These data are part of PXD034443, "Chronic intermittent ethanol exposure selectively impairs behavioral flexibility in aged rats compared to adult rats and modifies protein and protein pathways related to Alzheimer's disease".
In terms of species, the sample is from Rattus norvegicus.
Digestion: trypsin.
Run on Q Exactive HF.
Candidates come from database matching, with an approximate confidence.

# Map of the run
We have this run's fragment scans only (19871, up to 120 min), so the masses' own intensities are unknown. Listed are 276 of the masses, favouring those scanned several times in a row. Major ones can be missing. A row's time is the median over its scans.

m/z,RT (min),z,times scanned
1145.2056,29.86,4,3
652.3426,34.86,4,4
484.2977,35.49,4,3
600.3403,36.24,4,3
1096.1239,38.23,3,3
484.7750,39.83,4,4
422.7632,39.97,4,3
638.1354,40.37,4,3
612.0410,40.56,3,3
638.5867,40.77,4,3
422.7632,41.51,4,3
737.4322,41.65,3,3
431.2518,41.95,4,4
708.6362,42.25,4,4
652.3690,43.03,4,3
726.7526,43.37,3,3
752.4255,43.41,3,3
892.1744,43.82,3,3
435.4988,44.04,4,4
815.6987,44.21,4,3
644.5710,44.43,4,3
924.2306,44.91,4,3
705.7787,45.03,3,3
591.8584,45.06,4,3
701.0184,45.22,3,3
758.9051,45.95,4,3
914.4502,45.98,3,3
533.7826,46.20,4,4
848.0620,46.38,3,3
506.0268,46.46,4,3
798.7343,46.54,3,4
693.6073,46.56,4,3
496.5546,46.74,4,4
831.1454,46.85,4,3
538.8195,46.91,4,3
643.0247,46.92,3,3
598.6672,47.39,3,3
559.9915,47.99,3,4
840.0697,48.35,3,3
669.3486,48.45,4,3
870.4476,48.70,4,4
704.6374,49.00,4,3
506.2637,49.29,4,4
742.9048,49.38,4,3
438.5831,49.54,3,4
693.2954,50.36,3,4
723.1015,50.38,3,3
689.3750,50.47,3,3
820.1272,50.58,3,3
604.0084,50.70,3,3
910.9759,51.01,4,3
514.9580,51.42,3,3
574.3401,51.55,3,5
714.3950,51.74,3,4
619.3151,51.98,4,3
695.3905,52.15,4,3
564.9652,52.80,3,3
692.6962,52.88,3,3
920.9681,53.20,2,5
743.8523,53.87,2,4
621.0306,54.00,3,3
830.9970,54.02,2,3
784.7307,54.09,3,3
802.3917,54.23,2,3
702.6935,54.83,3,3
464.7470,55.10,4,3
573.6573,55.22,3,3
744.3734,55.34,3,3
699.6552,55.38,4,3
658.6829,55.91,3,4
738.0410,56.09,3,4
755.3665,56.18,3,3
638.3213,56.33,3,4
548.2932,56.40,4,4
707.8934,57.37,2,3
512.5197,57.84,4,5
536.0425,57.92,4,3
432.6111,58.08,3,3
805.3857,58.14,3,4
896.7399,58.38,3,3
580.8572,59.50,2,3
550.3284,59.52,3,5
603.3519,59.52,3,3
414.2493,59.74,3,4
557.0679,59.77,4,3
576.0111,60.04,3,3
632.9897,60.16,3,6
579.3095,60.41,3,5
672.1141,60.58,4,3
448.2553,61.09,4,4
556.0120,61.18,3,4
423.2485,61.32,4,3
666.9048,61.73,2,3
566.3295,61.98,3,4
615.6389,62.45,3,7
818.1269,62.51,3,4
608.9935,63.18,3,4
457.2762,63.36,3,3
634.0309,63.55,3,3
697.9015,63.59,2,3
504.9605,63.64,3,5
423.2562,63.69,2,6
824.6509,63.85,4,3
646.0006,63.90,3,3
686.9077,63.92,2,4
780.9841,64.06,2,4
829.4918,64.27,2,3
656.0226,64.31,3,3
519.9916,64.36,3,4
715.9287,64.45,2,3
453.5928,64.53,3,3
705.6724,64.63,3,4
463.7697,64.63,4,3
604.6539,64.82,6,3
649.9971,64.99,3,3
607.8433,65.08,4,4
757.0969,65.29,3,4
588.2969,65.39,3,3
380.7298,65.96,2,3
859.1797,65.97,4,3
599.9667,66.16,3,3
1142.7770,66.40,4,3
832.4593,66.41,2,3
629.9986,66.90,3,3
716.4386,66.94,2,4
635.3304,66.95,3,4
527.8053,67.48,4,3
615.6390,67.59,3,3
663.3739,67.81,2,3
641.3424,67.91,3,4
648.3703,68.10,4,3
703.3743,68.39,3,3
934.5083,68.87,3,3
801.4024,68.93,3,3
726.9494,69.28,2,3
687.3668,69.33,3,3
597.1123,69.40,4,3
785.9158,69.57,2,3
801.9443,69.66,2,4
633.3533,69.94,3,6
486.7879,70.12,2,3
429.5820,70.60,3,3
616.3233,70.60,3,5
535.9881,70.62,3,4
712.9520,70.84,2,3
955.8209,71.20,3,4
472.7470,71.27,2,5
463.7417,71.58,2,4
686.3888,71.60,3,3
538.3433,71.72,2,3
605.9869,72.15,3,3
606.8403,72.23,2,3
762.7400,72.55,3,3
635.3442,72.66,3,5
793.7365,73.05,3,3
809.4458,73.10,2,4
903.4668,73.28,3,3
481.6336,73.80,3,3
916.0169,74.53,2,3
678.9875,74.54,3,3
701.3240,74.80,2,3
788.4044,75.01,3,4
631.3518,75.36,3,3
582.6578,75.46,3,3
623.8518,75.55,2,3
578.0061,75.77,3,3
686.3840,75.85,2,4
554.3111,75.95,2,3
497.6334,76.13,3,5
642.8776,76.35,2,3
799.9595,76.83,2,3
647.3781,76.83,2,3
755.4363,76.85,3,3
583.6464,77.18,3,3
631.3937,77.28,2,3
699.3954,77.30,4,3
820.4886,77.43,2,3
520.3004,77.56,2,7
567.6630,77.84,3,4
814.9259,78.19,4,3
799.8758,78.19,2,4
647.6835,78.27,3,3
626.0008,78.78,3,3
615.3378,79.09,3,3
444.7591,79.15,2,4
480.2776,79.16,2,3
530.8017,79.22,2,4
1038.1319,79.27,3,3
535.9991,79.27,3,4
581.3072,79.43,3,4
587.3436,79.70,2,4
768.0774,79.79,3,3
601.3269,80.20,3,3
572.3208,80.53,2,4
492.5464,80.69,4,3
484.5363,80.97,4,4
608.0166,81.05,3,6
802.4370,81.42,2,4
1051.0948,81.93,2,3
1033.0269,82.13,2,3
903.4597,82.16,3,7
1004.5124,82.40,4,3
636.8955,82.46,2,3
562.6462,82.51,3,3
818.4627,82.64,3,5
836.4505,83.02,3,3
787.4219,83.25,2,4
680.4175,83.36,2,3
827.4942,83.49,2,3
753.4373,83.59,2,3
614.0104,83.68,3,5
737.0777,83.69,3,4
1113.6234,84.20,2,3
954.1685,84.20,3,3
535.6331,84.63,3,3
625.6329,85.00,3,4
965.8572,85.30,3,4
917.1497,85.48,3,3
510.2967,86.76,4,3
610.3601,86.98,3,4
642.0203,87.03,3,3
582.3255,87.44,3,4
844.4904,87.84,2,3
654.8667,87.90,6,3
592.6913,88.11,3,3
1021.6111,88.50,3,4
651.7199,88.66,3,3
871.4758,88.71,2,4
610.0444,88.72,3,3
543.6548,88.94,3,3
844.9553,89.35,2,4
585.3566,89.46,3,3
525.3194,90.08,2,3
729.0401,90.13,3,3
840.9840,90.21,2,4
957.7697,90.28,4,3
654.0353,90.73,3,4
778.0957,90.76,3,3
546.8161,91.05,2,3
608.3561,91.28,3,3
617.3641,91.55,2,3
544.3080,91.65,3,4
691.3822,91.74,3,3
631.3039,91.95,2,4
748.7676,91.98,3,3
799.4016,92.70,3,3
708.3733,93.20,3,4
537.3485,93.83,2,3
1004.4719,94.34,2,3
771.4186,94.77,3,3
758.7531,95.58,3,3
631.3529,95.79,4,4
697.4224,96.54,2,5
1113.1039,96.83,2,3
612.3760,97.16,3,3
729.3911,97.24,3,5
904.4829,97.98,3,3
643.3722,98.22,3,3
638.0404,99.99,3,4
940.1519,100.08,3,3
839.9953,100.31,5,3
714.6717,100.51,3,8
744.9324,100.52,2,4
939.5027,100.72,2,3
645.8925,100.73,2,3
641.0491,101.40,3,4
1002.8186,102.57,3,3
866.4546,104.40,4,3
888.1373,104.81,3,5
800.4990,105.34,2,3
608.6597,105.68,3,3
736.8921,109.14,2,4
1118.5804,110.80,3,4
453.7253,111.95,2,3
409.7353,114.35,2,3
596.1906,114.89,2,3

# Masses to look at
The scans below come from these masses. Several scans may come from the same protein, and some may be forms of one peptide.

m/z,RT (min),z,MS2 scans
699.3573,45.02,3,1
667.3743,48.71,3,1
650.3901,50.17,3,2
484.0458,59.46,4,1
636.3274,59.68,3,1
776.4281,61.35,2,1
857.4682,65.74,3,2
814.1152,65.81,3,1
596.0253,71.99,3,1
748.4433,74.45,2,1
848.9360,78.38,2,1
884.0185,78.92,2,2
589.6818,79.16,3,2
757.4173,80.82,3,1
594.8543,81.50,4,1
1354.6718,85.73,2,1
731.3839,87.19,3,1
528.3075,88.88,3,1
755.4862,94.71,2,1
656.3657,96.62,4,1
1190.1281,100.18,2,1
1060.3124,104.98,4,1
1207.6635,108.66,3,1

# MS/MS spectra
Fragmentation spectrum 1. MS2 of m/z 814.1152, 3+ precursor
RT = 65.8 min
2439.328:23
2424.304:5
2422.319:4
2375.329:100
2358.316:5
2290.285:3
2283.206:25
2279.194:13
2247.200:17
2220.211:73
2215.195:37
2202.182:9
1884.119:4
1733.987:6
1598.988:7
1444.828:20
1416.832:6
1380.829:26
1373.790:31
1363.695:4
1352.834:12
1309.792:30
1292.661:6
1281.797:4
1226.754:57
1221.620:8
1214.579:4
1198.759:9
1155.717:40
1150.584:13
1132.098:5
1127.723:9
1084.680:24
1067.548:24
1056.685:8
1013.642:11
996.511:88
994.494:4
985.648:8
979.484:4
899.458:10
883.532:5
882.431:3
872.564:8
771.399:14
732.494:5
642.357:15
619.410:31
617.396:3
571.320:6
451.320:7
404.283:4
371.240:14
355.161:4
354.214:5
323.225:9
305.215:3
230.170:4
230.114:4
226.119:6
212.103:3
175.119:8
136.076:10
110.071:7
Peptide matches:
1) (+304.21)-VRPGSVLAAAM(+15.99)APQEAAEPVR | 99%
Source protein: G protein-regulated inducer of neurite outgrowth 1 (Gprin1, A0A8I6AJM0)
Fragment assignments: 175.12 y1, 305.22 whole tag, 354.21 y3-NH3, 355.16 int(PQE), 371.24 y3, 404.28 b1, 571.32 y5, 642.36 y6, 771.40 y7, 882.43 y8-NH3, 883.53 b6-NH3, 899.46 y8, 979.48 y9-NH3, 985.65 a7, 996.51 y9, 1013.64 b7, 1056.69 a8, 1067.55 y10, 1084.68 b8, 1127.72 a9, 1150.58 y11-CH4SO, 1155.72 b9, 1198.76 a10, 1214.58 y11, 1221.62 y12-CH4SO, 1226.75 b10, 1292.66 y13-CH4SO, 1309.79 b11-CH4SO, 1363.70 y14-CH4SO, 1373.79 b11, 1380.83 b12-CH4SO, 1416.83 a12, 1444.83 b12

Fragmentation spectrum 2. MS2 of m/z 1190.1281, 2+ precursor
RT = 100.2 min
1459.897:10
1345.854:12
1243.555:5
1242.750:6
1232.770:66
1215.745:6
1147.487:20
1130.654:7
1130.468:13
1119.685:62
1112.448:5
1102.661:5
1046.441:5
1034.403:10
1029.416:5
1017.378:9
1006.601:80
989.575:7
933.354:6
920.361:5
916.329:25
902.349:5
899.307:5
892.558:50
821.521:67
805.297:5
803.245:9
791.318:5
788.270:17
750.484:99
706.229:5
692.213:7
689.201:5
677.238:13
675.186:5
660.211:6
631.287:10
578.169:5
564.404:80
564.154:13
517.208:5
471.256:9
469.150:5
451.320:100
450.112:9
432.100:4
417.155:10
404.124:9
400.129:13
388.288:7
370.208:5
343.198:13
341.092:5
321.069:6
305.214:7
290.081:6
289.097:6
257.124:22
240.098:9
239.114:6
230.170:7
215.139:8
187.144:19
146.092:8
Peptide matches:
1) TIQQC(+57.02)C(+57.02)ENILLNAAWLK(+304.21) | 99%
Source protein: Aminopeptidase (Npepps, F1M9V7)
Fragment assignments: 187.14 a2, 215.14 b2, 257.12 int(QQ), 289.10 int(QC(+57.02)), 290.08 int(C(+57.02)E), 305.21 whole tag, 321.07 int(C(+57.02)C(+57.02)), 343.20 b3, 370.21 int(IQQ), 404.12 int(C(+57.02)EN), 417.16 int(QQC(+57.02)), 432.10 int(C(+57.02)C(+57.02)E-H2O), 450.11 int(C(+57.02)C(+57.02)E), 451.32 y1, 471.26 b4, 517.21 int(C(+57.02)ENI), 564.15 int(C(+57.02)C(+57.02)EN), 564.40 y2, 578.17 int(QC(+57.02)C(+57.02)E), 631.29 b5, 750.48 y3, 791.32 b6, 821.52 y4, 892.56 y5, 902.35 b7-H2O, 920.36 b7, 989.58 y6-NH3, 1006.60 y6, 1017.38 b8-NH3, 1034.40 b8, 1102.66 y7-NH3, 1119.69 y7, 1130.47 b9-NH3, 1147.49 b9, 1215.75 y8-NH3, 1232.77 y8, 1243.56 b10-NH3, 1345.85 y9, 1459.90 y10

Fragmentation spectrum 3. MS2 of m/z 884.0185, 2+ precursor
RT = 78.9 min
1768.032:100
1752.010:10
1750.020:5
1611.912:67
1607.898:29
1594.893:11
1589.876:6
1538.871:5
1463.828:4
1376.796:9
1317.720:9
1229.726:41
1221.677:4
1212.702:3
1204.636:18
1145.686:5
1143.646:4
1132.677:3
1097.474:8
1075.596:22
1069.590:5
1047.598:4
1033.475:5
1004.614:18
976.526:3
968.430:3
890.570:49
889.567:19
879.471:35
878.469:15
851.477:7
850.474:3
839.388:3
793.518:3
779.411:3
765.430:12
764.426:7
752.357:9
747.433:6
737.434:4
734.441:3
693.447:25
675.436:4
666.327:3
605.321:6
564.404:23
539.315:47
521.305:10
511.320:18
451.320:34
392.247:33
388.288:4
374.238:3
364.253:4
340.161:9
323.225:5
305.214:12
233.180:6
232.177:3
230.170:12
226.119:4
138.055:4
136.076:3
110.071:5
Peptide matches:
1) (+304.21)-SFPQNPVELK(+304.21) | 99%
Source protein: Microtubule-actin cross-linking factor 1 (Macf1, D3ZHV2)
Fragment assignments: 305.21 whole tag, 340.16 int(PQN), 364.25 a1, 392.25 b1, 451.32 y1, 511.32 a2, 521.31 b2-H2O, 539.32 b2, 564.40 y2, 675.44 y3-H2O, 693.45 y3, 764.43 b4, 850.47 a5, 878.47 b5, 889.57 y5

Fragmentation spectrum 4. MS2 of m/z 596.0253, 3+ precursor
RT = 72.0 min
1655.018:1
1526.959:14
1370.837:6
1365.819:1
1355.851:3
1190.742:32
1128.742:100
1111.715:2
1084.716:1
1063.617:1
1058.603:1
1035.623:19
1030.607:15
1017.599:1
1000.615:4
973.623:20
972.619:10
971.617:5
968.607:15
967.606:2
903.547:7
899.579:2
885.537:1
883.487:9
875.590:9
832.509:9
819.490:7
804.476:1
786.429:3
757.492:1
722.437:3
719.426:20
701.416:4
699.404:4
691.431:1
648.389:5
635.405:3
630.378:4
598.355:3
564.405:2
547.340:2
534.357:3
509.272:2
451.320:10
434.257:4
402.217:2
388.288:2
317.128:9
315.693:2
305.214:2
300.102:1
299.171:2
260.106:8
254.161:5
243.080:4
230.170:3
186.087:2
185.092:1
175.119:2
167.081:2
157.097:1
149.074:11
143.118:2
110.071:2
Peptide matches:
1) MQGILDPRPTIIK(+304.21) | 99%
Source protein: Gephyrin (Gphn, Q03555)
Fragment assignments: 243.08 b2-NH3, 260.11 b2, 299.17 int(QGI), 300.10 b3-NH3, 305.21 whole tag, 317.13 b3, 451.32 y1, 564.41 y2, 875.59 y5, 1111.72 y7-NH3, 1128.74 y7, 1526.96 y11, 1655.02 y12

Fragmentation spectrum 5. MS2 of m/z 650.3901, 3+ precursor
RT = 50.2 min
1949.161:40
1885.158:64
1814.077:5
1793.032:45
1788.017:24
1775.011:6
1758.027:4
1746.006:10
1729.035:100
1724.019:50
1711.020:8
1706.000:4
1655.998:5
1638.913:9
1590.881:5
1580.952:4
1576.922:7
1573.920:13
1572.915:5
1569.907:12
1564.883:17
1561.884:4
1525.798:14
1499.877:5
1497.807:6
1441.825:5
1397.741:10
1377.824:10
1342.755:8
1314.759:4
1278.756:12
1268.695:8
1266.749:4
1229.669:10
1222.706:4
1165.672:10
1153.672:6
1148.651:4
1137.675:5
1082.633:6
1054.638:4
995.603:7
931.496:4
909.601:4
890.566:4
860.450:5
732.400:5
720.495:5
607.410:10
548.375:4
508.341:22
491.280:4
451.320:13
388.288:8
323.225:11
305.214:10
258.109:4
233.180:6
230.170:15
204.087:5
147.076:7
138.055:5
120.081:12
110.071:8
Peptide matches:
1) (+304.21)-K(+304.21)EESM(+15.99)LVGK(+304.21) | 90%
Source protein: G protein-regulated inducer of neurite outgrowth 1 (Gprin1, A0A8I6AJM0)
Fragment assignments: 305.21 whole tag, 451.32 y1, 508.34 y2, 607.41 y3, 720.50 y4, 890.57 y6-CH4SO, 995.60 b3, 1054.64 a4, 1082.63 b4, 1148.65 y8-CH4SO, 1165.67 b5-CH4SO, 1229.67 b5, 1278.76 b6-CH4SO, 1314.76 a6, 1342.76 b6, 1377.82 b7-CH4SO, 1441.83 b7, 1949.16 parent

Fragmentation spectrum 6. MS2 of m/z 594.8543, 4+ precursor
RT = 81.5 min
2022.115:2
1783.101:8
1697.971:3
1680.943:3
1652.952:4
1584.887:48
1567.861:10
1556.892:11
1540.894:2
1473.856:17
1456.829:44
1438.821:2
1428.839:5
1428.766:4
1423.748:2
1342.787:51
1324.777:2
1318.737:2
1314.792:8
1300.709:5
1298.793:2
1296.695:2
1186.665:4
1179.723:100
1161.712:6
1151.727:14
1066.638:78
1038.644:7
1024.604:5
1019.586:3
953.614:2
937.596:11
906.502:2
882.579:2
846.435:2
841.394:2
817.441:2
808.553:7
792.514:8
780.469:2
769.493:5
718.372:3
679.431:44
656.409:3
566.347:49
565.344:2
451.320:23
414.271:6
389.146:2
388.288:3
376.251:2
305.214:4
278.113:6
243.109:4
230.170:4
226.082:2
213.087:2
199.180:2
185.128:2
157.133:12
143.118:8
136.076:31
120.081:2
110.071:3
Peptide matches:
1) (+304.21)-AK(+304.21)EEIYNQLLDK(+304.21) | 99%
Source protein: Microtubule-actin cross-linking factor 1 (Macf1, D3ZHV2)
Fragment assignments: 136.08 immonium Y, 243.11 int(NQ), 278.11 int(YN), 305.21 whole tag, 376.25 b1, 451.32 y1, 566.35 y2, 679.43 y3, 792.51 y4, 808.55 b2, 937.60 b3, 1038.64 a4, 1066.64 b4, 1151.73 a5, 1161.71 b5-H2O, 1179.72 b5, 1314.79 a6, 1324.78 b6-H2O, 1342.79 b6, 1428.84 a7, 1438.82 b7-H2O, 1456.83 b7, 1556.89 a8, 1567.86 b8-NH3, 1584.89 b8, 1680.94 b9-NH3, 1697.97 b9

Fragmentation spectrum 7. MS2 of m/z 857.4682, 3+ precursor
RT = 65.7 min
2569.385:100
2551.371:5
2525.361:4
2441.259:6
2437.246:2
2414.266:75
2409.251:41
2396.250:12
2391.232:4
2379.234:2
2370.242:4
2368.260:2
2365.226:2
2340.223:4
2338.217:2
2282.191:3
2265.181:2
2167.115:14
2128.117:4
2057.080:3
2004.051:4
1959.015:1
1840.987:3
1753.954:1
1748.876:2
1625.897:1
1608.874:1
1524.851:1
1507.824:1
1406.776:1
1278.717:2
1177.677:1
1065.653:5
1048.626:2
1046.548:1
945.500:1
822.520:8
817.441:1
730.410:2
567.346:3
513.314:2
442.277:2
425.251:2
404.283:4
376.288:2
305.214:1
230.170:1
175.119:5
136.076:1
Peptide matches:
1) (+304.21)-VYYSQTTQTESRPLVAPGIR | 99%
Source protein: ATP-sensitive inward rectifier potassium channel 10 (Kcnj10, P49655)
Fragment assignments: 136.08 immonium Y, 175.12 y1, 305.21 whole tag, 376.29 a1, 404.28 b1, 425.25 y4-NH3, 442.28 y4, 513.31 y5, 567.35 b2, 730.41 b3, 817.44 b4, 822.52 y8, 945.50 b5, 1046.55 b6, 1048.63 y10-NH3, 1065.65 y10, 1177.68 y11-NH3, 1278.72 y12-NH3, 1406.78 y13-NH3, 1507.82 y14-NH3, 1524.85 y14, 1608.87 y15-NH3, 1625.90 y15, 1748.88 b12, 1753.95 y16, 1840.99 y17, 1959.02 b14, 2004.05 y18, 2167.12 y19, 2265.18 b18-H2O, 2379.23 b19-NH3

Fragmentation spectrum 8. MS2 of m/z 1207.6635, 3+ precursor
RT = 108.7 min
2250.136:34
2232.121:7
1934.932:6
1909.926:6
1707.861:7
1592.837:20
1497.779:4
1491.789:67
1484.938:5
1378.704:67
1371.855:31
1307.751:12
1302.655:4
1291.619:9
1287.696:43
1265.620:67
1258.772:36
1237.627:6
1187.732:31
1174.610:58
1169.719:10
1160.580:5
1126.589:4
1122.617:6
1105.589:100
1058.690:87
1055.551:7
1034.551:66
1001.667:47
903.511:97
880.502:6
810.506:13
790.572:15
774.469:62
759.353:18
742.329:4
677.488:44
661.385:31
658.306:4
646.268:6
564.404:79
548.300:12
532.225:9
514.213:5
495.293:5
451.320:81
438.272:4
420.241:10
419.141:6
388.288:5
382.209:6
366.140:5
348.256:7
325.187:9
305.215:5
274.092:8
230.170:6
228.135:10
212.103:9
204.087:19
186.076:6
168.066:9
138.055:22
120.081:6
Peptide matches:
1) (+304.21)-DQIIEMAC(+57.02)LITDSDLNILAEGPNLIIK(+304.21) | 99%
Source protein: Oligoribonuclease, mitochondrial (Rexo2, Q5U1X1)
Fragment assignments: 212.10 int(PN), 228.14 int(LN), 305.22 whole tag, 325.19 int(PNL), 382.21 int(GPNL), 419.14 int(TDSD), 420.24 b1, 438.27 int(PNLI), 451.32 y1, 548.30 b2, 564.40 y2, 661.39 b3, 677.49 y3, 774.47 b4, 790.57 y4, 903.51 b5, 1001.67 y6, 1034.55 b6, 1058.69 y7, 1105.59 b7, 1169.72 y8-H2O, 1187.73 y8, 1237.63 a8, 1258.77 y9, 1265.62 b8, 1371.86 y10, 1378.70 b9, 1484.94 y11, 1491.79 b10, 1592.84 b11, 1707.86 b12, 1909.93 b14, 2232.12 b17-H2O, 2250.14 b17

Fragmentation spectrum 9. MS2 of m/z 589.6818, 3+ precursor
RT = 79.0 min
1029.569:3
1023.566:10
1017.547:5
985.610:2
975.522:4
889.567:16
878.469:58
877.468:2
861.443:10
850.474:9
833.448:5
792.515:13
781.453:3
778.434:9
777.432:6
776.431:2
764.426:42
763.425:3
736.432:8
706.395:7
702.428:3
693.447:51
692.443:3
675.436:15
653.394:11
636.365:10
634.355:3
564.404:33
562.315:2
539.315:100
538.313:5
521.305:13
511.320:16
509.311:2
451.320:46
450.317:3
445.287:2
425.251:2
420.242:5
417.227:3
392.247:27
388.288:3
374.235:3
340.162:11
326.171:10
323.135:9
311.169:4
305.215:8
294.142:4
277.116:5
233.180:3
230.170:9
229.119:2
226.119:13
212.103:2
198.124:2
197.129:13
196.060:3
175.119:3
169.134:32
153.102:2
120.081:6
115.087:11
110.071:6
The same neutral mass as scan 3, at another charge and at about the same time. Recurring here: that scan's b1, b2, b4, b5, y1, y2, y3 and y5.
Peptide matches:
1) (+304.21)-SFPQNPVELK(+304.21) | 99%
Source protein: Microtubule-actin cross-linking factor 1 (Macf1, D3ZHV2)
Fragment assignments: 120.08 immonium F, 169.13 int(PV-CO), 197.13 int(PV), 198.12 int(PQ-CO), 212.10 int(NP), 226.12 int(PQ), 229.12 int(VE), 305.22 whole tag, 311.17 int(NPV), 326.17 int(PVE), 340.16 int(PQN), 392.25 b1, 445.29 y5^2+, 451.32 y1, 511.32 a2, 521.31 b2-H2O, 539.32 b2, 564.40 y2, 636.37 b3, 675.44 y3-H2O, 693.45 y3, 736.43 a4, 764.43 b4, 792.52 y4, 850.47 a5, 861.44 b5-NH3, 878.47 b5, 889.57 y5, 975.52 b6

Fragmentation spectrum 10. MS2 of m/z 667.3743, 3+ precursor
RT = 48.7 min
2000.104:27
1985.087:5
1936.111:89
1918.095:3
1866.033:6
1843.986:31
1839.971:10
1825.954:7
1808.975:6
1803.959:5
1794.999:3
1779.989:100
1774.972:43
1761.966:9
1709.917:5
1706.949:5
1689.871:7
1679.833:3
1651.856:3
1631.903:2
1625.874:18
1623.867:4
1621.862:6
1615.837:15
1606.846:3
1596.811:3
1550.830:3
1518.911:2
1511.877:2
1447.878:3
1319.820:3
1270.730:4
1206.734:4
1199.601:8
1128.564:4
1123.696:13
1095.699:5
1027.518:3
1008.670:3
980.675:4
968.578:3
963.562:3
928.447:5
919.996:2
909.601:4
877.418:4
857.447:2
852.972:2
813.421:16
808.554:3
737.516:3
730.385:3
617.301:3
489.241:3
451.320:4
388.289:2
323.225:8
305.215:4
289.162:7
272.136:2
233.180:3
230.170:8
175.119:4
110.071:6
Peptide matches:
1) (+304.21)-K(+304.21)ATVDM(+15.99)LQAEGGR | 90%
Source protein: Microtubule-actin cross-linking factor 1 (Macf1, D3ZHV2)
Fragment assignments: 175.12 y1, 272.14 y3-NH3, 289.16 y3, 305.22 whole tag, 489.24 y5, 617.30 y6, 730.39 y7, 737.52 b1, 808.55 b2, 813.42 y8-CH4SO, 877.42 y8, 909.60 b3, 928.45 y9-CH4SO, 980.68 a4, 1008.67 b4, 1027.52 y10-CH4SO, 1095.70 a5, 1123.70 b5, 1128.56 y11-CH4SO, 1199.60 y12-CH4SO, 1206.73 b6-CH4SO, 1270.73 b6, 1319.82 b7-CH4SO, 1447.88 b8-CH4SO, 1511.88 b8, 1518.91 b9-CH4SO, 1808.98 b12-NH3, 2000.10 parent

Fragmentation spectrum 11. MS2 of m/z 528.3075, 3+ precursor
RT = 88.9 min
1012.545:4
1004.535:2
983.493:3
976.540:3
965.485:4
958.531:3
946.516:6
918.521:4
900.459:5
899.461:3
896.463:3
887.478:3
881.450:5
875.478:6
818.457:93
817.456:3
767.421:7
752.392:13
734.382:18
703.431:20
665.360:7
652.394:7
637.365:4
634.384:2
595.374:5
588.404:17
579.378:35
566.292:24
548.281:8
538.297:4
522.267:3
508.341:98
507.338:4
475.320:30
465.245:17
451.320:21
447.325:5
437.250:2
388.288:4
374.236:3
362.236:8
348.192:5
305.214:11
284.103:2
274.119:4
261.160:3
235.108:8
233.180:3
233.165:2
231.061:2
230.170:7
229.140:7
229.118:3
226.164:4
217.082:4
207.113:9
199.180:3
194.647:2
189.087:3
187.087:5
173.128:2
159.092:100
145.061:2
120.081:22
Peptide matches:
1) (+304.21)-GLLDDWAGK(+304.21) | 99%
Source protein: Microtubule-actin cross-linking factor 1 (Macf1, D3ZHV2)
Fragment assignments: 159.09 immonium W, 226.16 y1^2+, 229.12 int(LD), 231.06 int(DD), 305.21 whole tag, 362.24 b1, 447.33 a2, 451.32 y1, 475.32 b2, 508.34 y2, 579.38 y3, 588.40 b3, 703.43 b4, 818.46 b5, 976.54 a6, 1004.54 b6
Likely co-fragmented peptide: (+304.21)-C(+57.02)TVSFLLSEDGSGK(+304.21), charge 4, m/z 527.78; its peaks: 566.29 b2, 595.37 y3, 652.39 y4, 665.36 b3, 752.39 b4, 767.42 y5, 896.46 y6, 899.46 b5, 983.49 y7, 1012.55 b6

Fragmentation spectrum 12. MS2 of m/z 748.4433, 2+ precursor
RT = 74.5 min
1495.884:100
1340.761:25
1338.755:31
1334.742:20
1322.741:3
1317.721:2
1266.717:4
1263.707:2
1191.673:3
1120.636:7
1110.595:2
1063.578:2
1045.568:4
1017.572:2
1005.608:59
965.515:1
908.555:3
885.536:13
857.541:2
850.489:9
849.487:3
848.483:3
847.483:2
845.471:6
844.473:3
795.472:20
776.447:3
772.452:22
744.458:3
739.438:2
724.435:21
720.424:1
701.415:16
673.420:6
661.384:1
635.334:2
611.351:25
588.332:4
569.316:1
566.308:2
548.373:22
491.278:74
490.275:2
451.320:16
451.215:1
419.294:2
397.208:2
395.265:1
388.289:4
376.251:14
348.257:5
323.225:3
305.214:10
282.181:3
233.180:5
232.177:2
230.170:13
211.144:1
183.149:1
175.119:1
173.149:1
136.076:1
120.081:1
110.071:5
Peptide matches:
1) (+304.21)-ADPLALC(+57.02)K(+304.21) | 99%
Source protein: G protein-regulated inducer of neurite outgrowth 1 (Gprin1, A0A8I6AJM0)
Fragment assignments: 183.15 int(PL-CO), 211.14 int(PL), 282.18 int(PLA), 305.21 whole tag, 348.26 a1, 376.25 b1, 395.27 int(PLAL), 397.21 int(DPLA), 451.32 y1, 491.28 b2, 588.33 b3, 611.35 y2, 673.42 a4, 701.42 b4, 724.44 y3, 739.44 parent-H2O^2+, 744.46 a5, 772.45 b5, 795.47 y4, 857.54 a6, 885.54 b6, 908.56 y5, 1005.61 y6, 1017.57 a7, 1045.57 b7, 1120.64 y7, 1495.88 parent

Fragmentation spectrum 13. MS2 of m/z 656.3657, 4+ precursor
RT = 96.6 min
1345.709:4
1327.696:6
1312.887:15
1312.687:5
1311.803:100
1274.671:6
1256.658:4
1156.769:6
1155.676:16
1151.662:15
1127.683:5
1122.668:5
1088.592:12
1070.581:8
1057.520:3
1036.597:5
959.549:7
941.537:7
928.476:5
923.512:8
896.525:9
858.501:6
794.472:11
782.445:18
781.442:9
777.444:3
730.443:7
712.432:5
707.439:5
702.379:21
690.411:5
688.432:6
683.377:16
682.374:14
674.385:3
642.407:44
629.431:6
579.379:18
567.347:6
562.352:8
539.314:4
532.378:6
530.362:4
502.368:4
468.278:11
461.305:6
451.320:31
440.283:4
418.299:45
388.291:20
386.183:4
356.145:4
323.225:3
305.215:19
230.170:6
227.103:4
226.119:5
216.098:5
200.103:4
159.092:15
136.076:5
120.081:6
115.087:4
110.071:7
Peptide matches:
1) (+304.21)-LPQSQTEWAQLLESQQK(+304.21) | 99%
Source protein: GRAM domain containing 1B (Gramd1b, A0ABK0LIC7)
Fragment assignments: 159.09 immonium W, 305.22 whole tag, 386.18 int(WAQ), 418.30 b1, 451.32 y1, 562.35 y2-NH3, 579.38 y2, 690.41 y3-NH3, 707.44 y3, 712.43 b4-H2O, 730.44 b4, 777.44 y4-NH3, 794.47 y4, 858.50 b5, 923.51 y5, 941.54 b6-H2O, 959.55 b6, 1036.60 y6, 1070.58 b7-H2O, 1088.59 b7, 1256.66 b8-H2O, 1274.67 b8, 1327.70 b9-H2O, 1345.71 b9

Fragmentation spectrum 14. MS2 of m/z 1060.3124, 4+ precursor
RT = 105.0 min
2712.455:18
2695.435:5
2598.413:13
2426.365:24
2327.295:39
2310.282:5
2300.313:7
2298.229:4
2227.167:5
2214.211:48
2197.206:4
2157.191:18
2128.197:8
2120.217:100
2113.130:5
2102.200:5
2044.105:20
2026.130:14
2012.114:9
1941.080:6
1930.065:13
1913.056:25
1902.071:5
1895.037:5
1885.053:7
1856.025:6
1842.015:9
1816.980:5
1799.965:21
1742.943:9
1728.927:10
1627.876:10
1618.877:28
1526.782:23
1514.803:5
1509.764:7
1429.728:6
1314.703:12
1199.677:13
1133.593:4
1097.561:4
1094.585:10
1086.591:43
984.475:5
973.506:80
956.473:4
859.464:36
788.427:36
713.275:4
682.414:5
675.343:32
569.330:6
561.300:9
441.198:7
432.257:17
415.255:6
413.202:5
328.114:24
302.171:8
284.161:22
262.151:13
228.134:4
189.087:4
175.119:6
Peptide matches:
1) (+304.21)-STLLATIQEHGYPTINLGIVGDNPDDLLNALNEGISR | 99%
Source protein: Gephyrin (Gphn, Q03555)
Fragment assignments: 175.12 y1, 228.13 int(IN), 262.15 y2, 328.11 int(PDD), 432.26 y4, 441.20 int(PDDL), 561.30 y5, 675.34 y6, 788.43 y7, 859.46 y8, 956.47 y18^2+, 973.51 y9, 1086.59 y10, 1199.68 y11, 1314.70 y12, 1429.73 y13, 1509.76 y14-NH3, 1526.78 y14, 1618.88 b12, 1799.97 b14-NH3, 1816.98 b14, 1902.07 a15, 1930.07 b15, 2044.11 b16, 2157.19 b17, 2214.21 b18, 2310.28 b19-NH3, 2327.30 b19, 2426.37 b20, 2598.41 b22, 2695.44 b23-NH3, 2712.46 b23

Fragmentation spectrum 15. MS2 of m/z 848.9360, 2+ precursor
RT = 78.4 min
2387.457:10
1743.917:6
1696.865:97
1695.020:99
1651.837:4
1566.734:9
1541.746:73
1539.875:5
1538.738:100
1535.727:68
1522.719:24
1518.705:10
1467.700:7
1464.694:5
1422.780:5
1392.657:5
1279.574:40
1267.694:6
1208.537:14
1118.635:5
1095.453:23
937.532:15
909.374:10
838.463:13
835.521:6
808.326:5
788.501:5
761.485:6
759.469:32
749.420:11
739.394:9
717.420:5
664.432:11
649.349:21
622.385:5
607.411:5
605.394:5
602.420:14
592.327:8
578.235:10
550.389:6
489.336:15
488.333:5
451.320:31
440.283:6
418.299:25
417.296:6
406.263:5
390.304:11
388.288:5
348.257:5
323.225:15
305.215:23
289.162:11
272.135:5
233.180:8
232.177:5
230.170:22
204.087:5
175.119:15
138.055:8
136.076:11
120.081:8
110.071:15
Peptide matches:
1) (+304.21)-IAIWTTEC(+57.02)ENR | 99%
Source protein: Eukaryotic translation initiation factor 4E (Eif4e, P63074)
Fragment assignments: 175.12 y1, 272.14 y2-NH3, 289.16 y2, 305.22 whole tag, 390.30 a1, 418.30 b1, 489.34 b2, 578.24 y4, 602.42 b3, 788.50 b4, 808.33 y6, 909.37 y7, 1095.45 y8, 1208.54 y9, 1279.57 y10, 1696.87 parent

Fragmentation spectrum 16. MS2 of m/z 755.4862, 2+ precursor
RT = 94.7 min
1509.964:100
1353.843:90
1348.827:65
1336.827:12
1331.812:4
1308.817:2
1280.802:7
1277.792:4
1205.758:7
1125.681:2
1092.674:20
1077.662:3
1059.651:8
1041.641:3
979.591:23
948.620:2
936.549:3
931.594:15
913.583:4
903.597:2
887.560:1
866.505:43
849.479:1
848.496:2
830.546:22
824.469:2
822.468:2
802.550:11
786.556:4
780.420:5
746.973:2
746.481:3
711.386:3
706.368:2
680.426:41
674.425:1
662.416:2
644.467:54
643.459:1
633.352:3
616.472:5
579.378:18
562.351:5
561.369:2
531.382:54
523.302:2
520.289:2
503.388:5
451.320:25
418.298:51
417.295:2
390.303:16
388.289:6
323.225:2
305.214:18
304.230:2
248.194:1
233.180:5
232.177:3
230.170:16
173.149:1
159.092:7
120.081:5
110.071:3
Peptide matches:
1) (+304.21)-LLLWTQK(+304.21) | 99%
Source protein: Microtubule-actin cross-linking factor 1 (Macf1, D3ZHV2)
Fragment assignments: 159.09 immonium W, 305.21 whole tag, 390.30 a1, 418.30 b1, 451.32 y1, 503.39 a2, 531.38 b2, 561.37 y2-H2O, 562.35 y2-NH3, 579.38 y2, 616.47 a3, 644.47 b3, 662.42 y3-H2O, 680.43 y3, 746.48 parent-H2O^2+, 746.97 parent-NH3^2+, 802.55 a4, 830.55 b4, 848.50 y4-H2O, 849.48 y4-NH3, 866.51 y4, 903.60 a5, 913.58 b5-H2O, 931.59 b5, 979.59 y5, 1041.64 b6-H2O, 1059.65 b6, 1092.67 y6, 1509.96 parent

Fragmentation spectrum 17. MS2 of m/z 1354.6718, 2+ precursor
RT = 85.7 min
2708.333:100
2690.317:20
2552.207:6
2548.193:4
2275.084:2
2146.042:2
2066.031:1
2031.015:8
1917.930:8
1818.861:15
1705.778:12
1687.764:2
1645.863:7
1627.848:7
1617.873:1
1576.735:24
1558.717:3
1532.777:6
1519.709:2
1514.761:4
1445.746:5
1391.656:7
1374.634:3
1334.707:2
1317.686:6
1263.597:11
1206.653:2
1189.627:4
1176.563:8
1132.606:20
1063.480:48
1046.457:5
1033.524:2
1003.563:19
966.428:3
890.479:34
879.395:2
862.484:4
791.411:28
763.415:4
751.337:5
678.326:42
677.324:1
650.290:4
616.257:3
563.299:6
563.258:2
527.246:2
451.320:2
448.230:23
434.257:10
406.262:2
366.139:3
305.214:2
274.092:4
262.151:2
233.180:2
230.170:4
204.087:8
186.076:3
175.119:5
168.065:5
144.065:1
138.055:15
Peptide matches:
1) (+304.21)-EEDIVLEGQQSLPSQTSDWSR | 99%
Source protein: Family with sequence similarity 171, member B (Fam171b, D3ZTG3)
Fragment assignments: 175.12 y1, 262.15 y2, 305.21 whole tag, 406.26 a1, 434.26 b1, 448.23 y3, 563.26 y4, 563.30 b2, 616.26 int(PSQTSD), 650.29 y5, 678.33 b3, 751.34 y6, 763.42 a4, 791.41 b4, 862.48 a5, 879.40 y7, 890.48 b5, 966.43 y8, 1003.56 b6, 1046.46 y9-NH3, 1063.48 y9, 1132.61 b7, 1176.56 y10, 1189.63 b8, 1263.60 y11, 1317.69 b9, 1374.63 y12-NH3, 1391.66 y12, 1445.75 b10, 1514.76 b11-H2O, 1519.71 y13, 1532.78 b11, 1558.72 y14-H2O, 1576.74 y14, 1617.87 a12, 1627.85 b12-H2O, 1645.86 b12, 1687.76 y15-H2O, 1705.78 y15, 1818.86 y16, 1917.93 y17, 2031.02 y18, 2275.08 y20, 2708.33 parent

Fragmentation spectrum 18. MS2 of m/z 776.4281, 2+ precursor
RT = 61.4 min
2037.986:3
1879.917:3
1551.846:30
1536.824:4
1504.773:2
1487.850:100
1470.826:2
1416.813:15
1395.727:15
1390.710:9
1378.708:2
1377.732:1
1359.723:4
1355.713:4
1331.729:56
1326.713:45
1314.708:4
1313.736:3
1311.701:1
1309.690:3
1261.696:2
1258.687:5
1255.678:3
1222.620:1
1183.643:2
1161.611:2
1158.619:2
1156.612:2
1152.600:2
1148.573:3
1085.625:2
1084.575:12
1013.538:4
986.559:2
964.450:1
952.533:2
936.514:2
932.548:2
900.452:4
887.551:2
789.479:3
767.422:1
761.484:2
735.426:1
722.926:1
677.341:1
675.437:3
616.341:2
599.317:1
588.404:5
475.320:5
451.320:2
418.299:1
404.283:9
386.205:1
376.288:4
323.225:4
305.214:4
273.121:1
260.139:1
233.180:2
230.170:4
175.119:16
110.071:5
Peptide matches:
1) (+304.21)-VALSNM(+15.99)NVIDR | 90%
Source protein: Aminopeptidase (Npepps, F1M9V7)
Fragment assignments: 175.12 y1, 273.12 y2-NH3, 305.21 whole tag, 376.29 a1, 386.21 y3-NH3, 404.28 b1, 475.32 b2, 588.40 b3, 599.32 y5-NH3, 616.34 y5, 675.44 b4, 761.48 a5, 767.42 parent-H2O^2+, 789.48 b5, 900.45 y8-CH4SO, 936.51 b6, 964.45 y8, 986.56 b7-CH4SO, 1013.54 y9-CH4SO, 1084.58 y10-CH4SO, 1085.63 b8-CH4SO, 1148.57 y10, 1313.74 b10-CH4SO, 1359.72 b10-H2O, 1377.73 b10, 1551.85 parent

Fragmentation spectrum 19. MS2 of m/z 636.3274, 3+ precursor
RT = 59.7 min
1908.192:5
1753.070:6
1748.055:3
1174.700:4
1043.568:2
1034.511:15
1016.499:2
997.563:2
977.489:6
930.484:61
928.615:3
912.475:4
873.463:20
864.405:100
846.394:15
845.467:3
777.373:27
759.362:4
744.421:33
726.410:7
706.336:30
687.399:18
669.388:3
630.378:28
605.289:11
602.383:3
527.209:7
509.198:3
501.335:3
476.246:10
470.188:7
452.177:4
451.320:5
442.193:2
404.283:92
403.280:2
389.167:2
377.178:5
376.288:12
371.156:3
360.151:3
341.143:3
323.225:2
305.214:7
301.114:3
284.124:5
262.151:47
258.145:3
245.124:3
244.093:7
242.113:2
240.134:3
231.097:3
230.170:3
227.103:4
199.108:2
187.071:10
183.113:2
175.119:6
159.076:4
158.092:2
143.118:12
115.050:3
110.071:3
Peptide matches:
1) (+304.21)-VPEGGEGISATEVDSR | 99%
Source protein: Microtubule-actin cross-linking factor 1 (Macf1, D3ZHV2)
Fragment assignments: 115.05 int(GG), 158.09 y1-NH3, 159.08 int(SA), 175.12 y1, 187.07 int(EG), 199.11 int(PE-CO), 227.10 int(PE), 231.10 int(TE), 240.13 int(GIS-H2O), 244.09 int(EGG), 245.12 y2-NH3, 258.15 int(GIS), 262.15 y2, 284.12 int(PEG), 301.11 int(GGEG), 305.21 whole tag, 341.14 int(PEGG), 360.15 y3-NH3, 376.29 a1, 377.18 y3, 389.17 int(SATE), 404.28 b1, 470.19 int(PEGGE), 476.25 y4, 501.34 b2, 527.21 int(PEGGEG), 602.38 a3, 605.29 y5, 630.38 b3, 669.39 b4-H2O, 687.40 b4, 706.34 y6, 726.41 b5-H2O, 744.42 b5, 759.36 y7-H2O, 777.37 y7, 845.47 a6, 846.39 y8-H2O, 864.41 y8, 873.46 b6, 912.48 b7-H2O, 930.48 b7, 977.49 y9, 1016.50 y10-H2O, 1034.51 y10, 1043.57 b8

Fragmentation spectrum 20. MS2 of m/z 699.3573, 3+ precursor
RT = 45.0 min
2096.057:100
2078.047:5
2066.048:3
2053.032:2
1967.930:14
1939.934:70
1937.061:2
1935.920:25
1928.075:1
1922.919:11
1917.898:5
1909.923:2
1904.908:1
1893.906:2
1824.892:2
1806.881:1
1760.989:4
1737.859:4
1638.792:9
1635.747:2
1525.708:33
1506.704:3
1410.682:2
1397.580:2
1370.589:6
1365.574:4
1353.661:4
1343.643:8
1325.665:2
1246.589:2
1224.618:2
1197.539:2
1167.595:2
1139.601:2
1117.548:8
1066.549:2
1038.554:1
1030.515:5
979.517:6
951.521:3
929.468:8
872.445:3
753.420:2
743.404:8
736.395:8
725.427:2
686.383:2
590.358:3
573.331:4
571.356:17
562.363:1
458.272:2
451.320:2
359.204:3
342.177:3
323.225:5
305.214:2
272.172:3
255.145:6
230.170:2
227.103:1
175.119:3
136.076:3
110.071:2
Peptide matches:
1) (+304.21)-REYPESTGEGDLVSPR | 99%
Source protein: G protein-regulated inducer of neurite outgrowth 1 (Gprin1, A0A8I6AJM0)
Fragment assignments: 136.08 immonium Y, 175.12 y1, 255.15 y2-NH3, 272.17 y2, 305.21 whole tag, 342.18 y3-NH3, 359.20 y3, 458.27 y4, 562.36 a2, 571.36 y5, 573.33 b2-NH3, 590.36 b2, 686.38 y6, 725.43 a3, 736.40 b3-NH3, 743.40 y7, 753.42 b3, 872.45 y8, 929.47 y9, 951.52 a5, 979.52 b5, 1030.52 y10, 1038.55 a6, 1066.55 b6, 1117.55 y11, 1139.60 a7, 1167.60 b7, 1224.62 b8, 1246.59 y12, 1325.67 a9, 1343.64 y13, 1353.66 b9, 1410.68 b10, 1506.70 y14, 1525.71 b11, 1635.75 y15, 1638.79 b12, 1737.86 b13, 1806.88 b14-H2O, 1824.89 b14, 1904.91 b15-NH3, 2096.06 parent

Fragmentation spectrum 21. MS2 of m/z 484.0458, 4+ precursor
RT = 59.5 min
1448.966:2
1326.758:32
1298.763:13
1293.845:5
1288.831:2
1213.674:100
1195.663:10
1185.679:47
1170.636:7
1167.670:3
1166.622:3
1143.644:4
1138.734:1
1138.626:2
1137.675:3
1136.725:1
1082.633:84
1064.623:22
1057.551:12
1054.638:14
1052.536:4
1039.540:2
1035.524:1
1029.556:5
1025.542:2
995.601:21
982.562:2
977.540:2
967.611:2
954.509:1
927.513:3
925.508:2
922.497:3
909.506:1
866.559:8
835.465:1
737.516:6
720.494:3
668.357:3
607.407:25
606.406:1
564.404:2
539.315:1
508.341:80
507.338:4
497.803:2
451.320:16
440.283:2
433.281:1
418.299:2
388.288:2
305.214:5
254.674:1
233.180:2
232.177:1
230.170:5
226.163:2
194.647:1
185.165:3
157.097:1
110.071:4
Against scan 5, the neutral mass is about 15.99 Da lighter. The peaks in common include that scan's b3, b4, y1, y2, y3 and y4. Moved by the same mass: scan 5's b5 to 1213.67, b6 to 1326.76.
Peptide matches:
1) (+304.21)-K(+304.21)EESMLVGK(+304.21) | 99%
Source protein: G protein-regulated inducer of neurite outgrowth 1 (Gprin1, A0A8I6AJM0)
Fragment assignments: 157.10 int(VG), 226.16 y1^2+, 254.67 y2^2+, 305.21 whole tag, 451.32 y1, 508.34 y2, 607.41 y3, 720.49 y4, 737.52 b1, 866.56 b2, 967.61 a3, 995.60 b3, 1054.64 a4, 1064.62 b4-H2O, 1082.63 b4, 1185.68 a5, 1195.66 b5-H2O, 1213.67 b5, 1298.76 a6, 1326.76 b6

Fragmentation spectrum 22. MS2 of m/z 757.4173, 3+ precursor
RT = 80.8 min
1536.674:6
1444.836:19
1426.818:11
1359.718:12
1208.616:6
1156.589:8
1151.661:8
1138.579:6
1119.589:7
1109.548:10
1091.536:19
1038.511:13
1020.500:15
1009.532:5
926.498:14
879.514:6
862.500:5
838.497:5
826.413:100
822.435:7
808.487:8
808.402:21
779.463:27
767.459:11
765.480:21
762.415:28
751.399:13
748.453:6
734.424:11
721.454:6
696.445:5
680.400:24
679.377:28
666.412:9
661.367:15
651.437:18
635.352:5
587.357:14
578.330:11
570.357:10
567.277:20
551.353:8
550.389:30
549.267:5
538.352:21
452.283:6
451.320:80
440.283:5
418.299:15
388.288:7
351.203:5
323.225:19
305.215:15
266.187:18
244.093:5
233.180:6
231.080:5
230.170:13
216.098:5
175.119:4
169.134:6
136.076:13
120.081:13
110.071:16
Peptide matches:
1) (+304.21)-LC(+57.02)TM(+15.99)PPVGTDLNTVK(+304.21) | 99%
Source protein: Microtubule-actin cross-linking factor 1 (Macf1, D3ZHV2)
Fragment assignments: 216.10 int(NT), 305.22 whole tag, 351.20 int(PPVG), 418.30 b1, 451.32 y1, 550.39 y2, 567.28 int(PPVGTD), 578.33 b2, 651.44 y3, 661.37 b3-H2O, 679.38 b3, 748.45 y4-NH3, 762.42 b4-CH4SO, 765.48 y4, 808.40 b4-H2O, 826.41 b4, 1119.59 b7, 1151.66 y8, 1426.82 y11-H2O, 1444.84 y11

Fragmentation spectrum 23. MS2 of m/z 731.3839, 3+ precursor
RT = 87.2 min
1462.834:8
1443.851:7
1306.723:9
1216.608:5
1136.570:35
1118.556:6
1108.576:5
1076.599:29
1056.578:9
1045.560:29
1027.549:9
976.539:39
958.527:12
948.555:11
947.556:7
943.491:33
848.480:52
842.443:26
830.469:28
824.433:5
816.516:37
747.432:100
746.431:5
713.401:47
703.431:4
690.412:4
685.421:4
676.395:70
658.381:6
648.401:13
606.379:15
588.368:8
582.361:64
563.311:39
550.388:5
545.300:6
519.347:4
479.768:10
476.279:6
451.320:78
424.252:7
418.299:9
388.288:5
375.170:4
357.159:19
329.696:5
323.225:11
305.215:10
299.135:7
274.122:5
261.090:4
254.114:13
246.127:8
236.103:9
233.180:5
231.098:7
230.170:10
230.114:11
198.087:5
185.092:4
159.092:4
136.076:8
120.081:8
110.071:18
Peptide matches:
1) (+304.21)-GNSLATQC(+57.02)LTEMMK(+304.21) | 99%
Source protein: Ras GTPase-activating protein 2 (Rasa2, Q63713)
Fragment assignments: 230.11 int(TQ), 231.10 int(TE), 246.13 int(C(+57.02)L-CO), 261.09 int(EM), 274.12 int(C(+57.02)L), 305.22 whole tag, 357.16 int(C(+57.02)LT-H2O), 375.17 int(C(+57.02)LT), 451.32 y1, 476.28 b2, 545.30 b3-H2O, 563.31 b3, 582.36 y2, 648.40 a4, 658.38 b4-H2O, 676.40 b4, 713.40 y3, 747.43 b5, 824.43 y4-H2O, 830.47 b6-H2O, 842.44 y4, 848.48 b6, 943.49 y5, 958.53 b7-H2O, 976.54 b7, 1056.58 y6, 1108.58 a8, 1118.56 b8-H2O, 1136.57 b8, 1216.61 y7

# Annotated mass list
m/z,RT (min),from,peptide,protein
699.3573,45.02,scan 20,(+304.21)-REYPESTGEGDLVSPR,Gprin1
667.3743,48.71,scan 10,(+304.21)-K(+304.21)ATVDM(+15.99)LQAEGGR,Macf1
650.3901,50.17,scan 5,(+304.21)-K(+304.21)EESM(+15.99)LVGK(+304.21),Gprin1
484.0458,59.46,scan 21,(+304.21)-K(+304.21)EESMLVGK(+304.21),Gprin1
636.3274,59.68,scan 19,(+304.21)-VPEGGEGISATEVDSR,Macf1
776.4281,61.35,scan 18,(+304.21)-VALSNM(+15.99)NVIDR,Npepps
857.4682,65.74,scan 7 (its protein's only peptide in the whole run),(+304.21)-VYYSQTTQTESRPLVAPGIR,Kcnj10 (rests on one peptide)
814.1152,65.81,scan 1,(+304.21)-VRPGSVLAAAM(+15.99)APQEAAEPVR,Gprin1
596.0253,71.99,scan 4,MQGILDPRPTIIK(+304.21),Gphn
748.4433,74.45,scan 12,(+304.21)-ADPLALC(+57.02)K(+304.21),Gprin1
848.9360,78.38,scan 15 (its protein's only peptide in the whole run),(+304.21)-IAIWTTEC(+57.02)ENR,Eif4e (rests on one peptide)
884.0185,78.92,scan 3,(+304.21)-SFPQNPVELK(+304.21),Macf1
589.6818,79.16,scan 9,(+304.21)-SFPQNPVELK(+304.21),Macf1
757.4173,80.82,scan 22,(+304.21)-LC(+57.02)TM(+15.99)PPVGTDLNTVK(+304.21),Macf1
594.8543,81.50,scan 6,(+304.21)-AK(+304.21)EEIYNQLLDK(+304.21),Macf1
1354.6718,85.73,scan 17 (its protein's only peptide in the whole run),(+304.21)-EEDIVLEGQQSLPSQTSDWSR,Fam171b (rests on one peptide)
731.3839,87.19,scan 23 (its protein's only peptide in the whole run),(+304.21)-GNSLATQC(+57.02)LTEMMK(+304.21),Rasa2 (rests on one peptide)
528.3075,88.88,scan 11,(+304.21)-GLLDDWAGK(+304.21),Macf1
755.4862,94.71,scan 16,(+304.21)-LLLWTQK(+304.21),Macf1
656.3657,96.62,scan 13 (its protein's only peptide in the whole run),(+304.21)-LPQSQTEWAQLLESQQK(+304.21),Gramd1b (rests on one peptide)
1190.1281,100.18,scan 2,TIQQC(+57.02)C(+57.02)ENILLNAAWLK(+304.21),Npepps
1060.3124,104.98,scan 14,(+304.21)-STLLATIQEHGYPTINLGIVGDNPDDLLNALNEGISR,Gphn
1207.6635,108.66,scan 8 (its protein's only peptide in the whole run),(+304.21)-DQIIEMAC(+57.02)LITDSDLNILAEGPNLIIK(+304.21),Rexo2 (rests on one peptide)

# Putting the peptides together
- Scans 1, 5, 12, 20 and 21: 4 peptides of G protein-regulated inducer of neurite outgrowth 1 (Gprin1, A0A8I6AJM0). These scans cover residues 123-131, 208-223, 462-469 and 797-817 of its 914 residues.
- Scans 2 and 18: 2 peptides of Aminopeptidase (Npepps, F1M9V7). These scans cover residues 212-222 and 884-900 of its 920 residues.
- Scans 3, 6, 9, 10, 11, 16, 19 and 22: 7 peptides of Microtubule-actin cross-linking factor 1 (Macf1, D3ZHV2). These scans cover residues 200-206, 300-315, 341-350, 2304-2312, 3331-3343, 4178-4192 and 4426-4437 of its 5430 residues.
- Scans 4 and 14: 2 peptides of Gephyrin (Gphn, Q03555). These scans cover residues 560-596 and 678-690 of its 768 residues.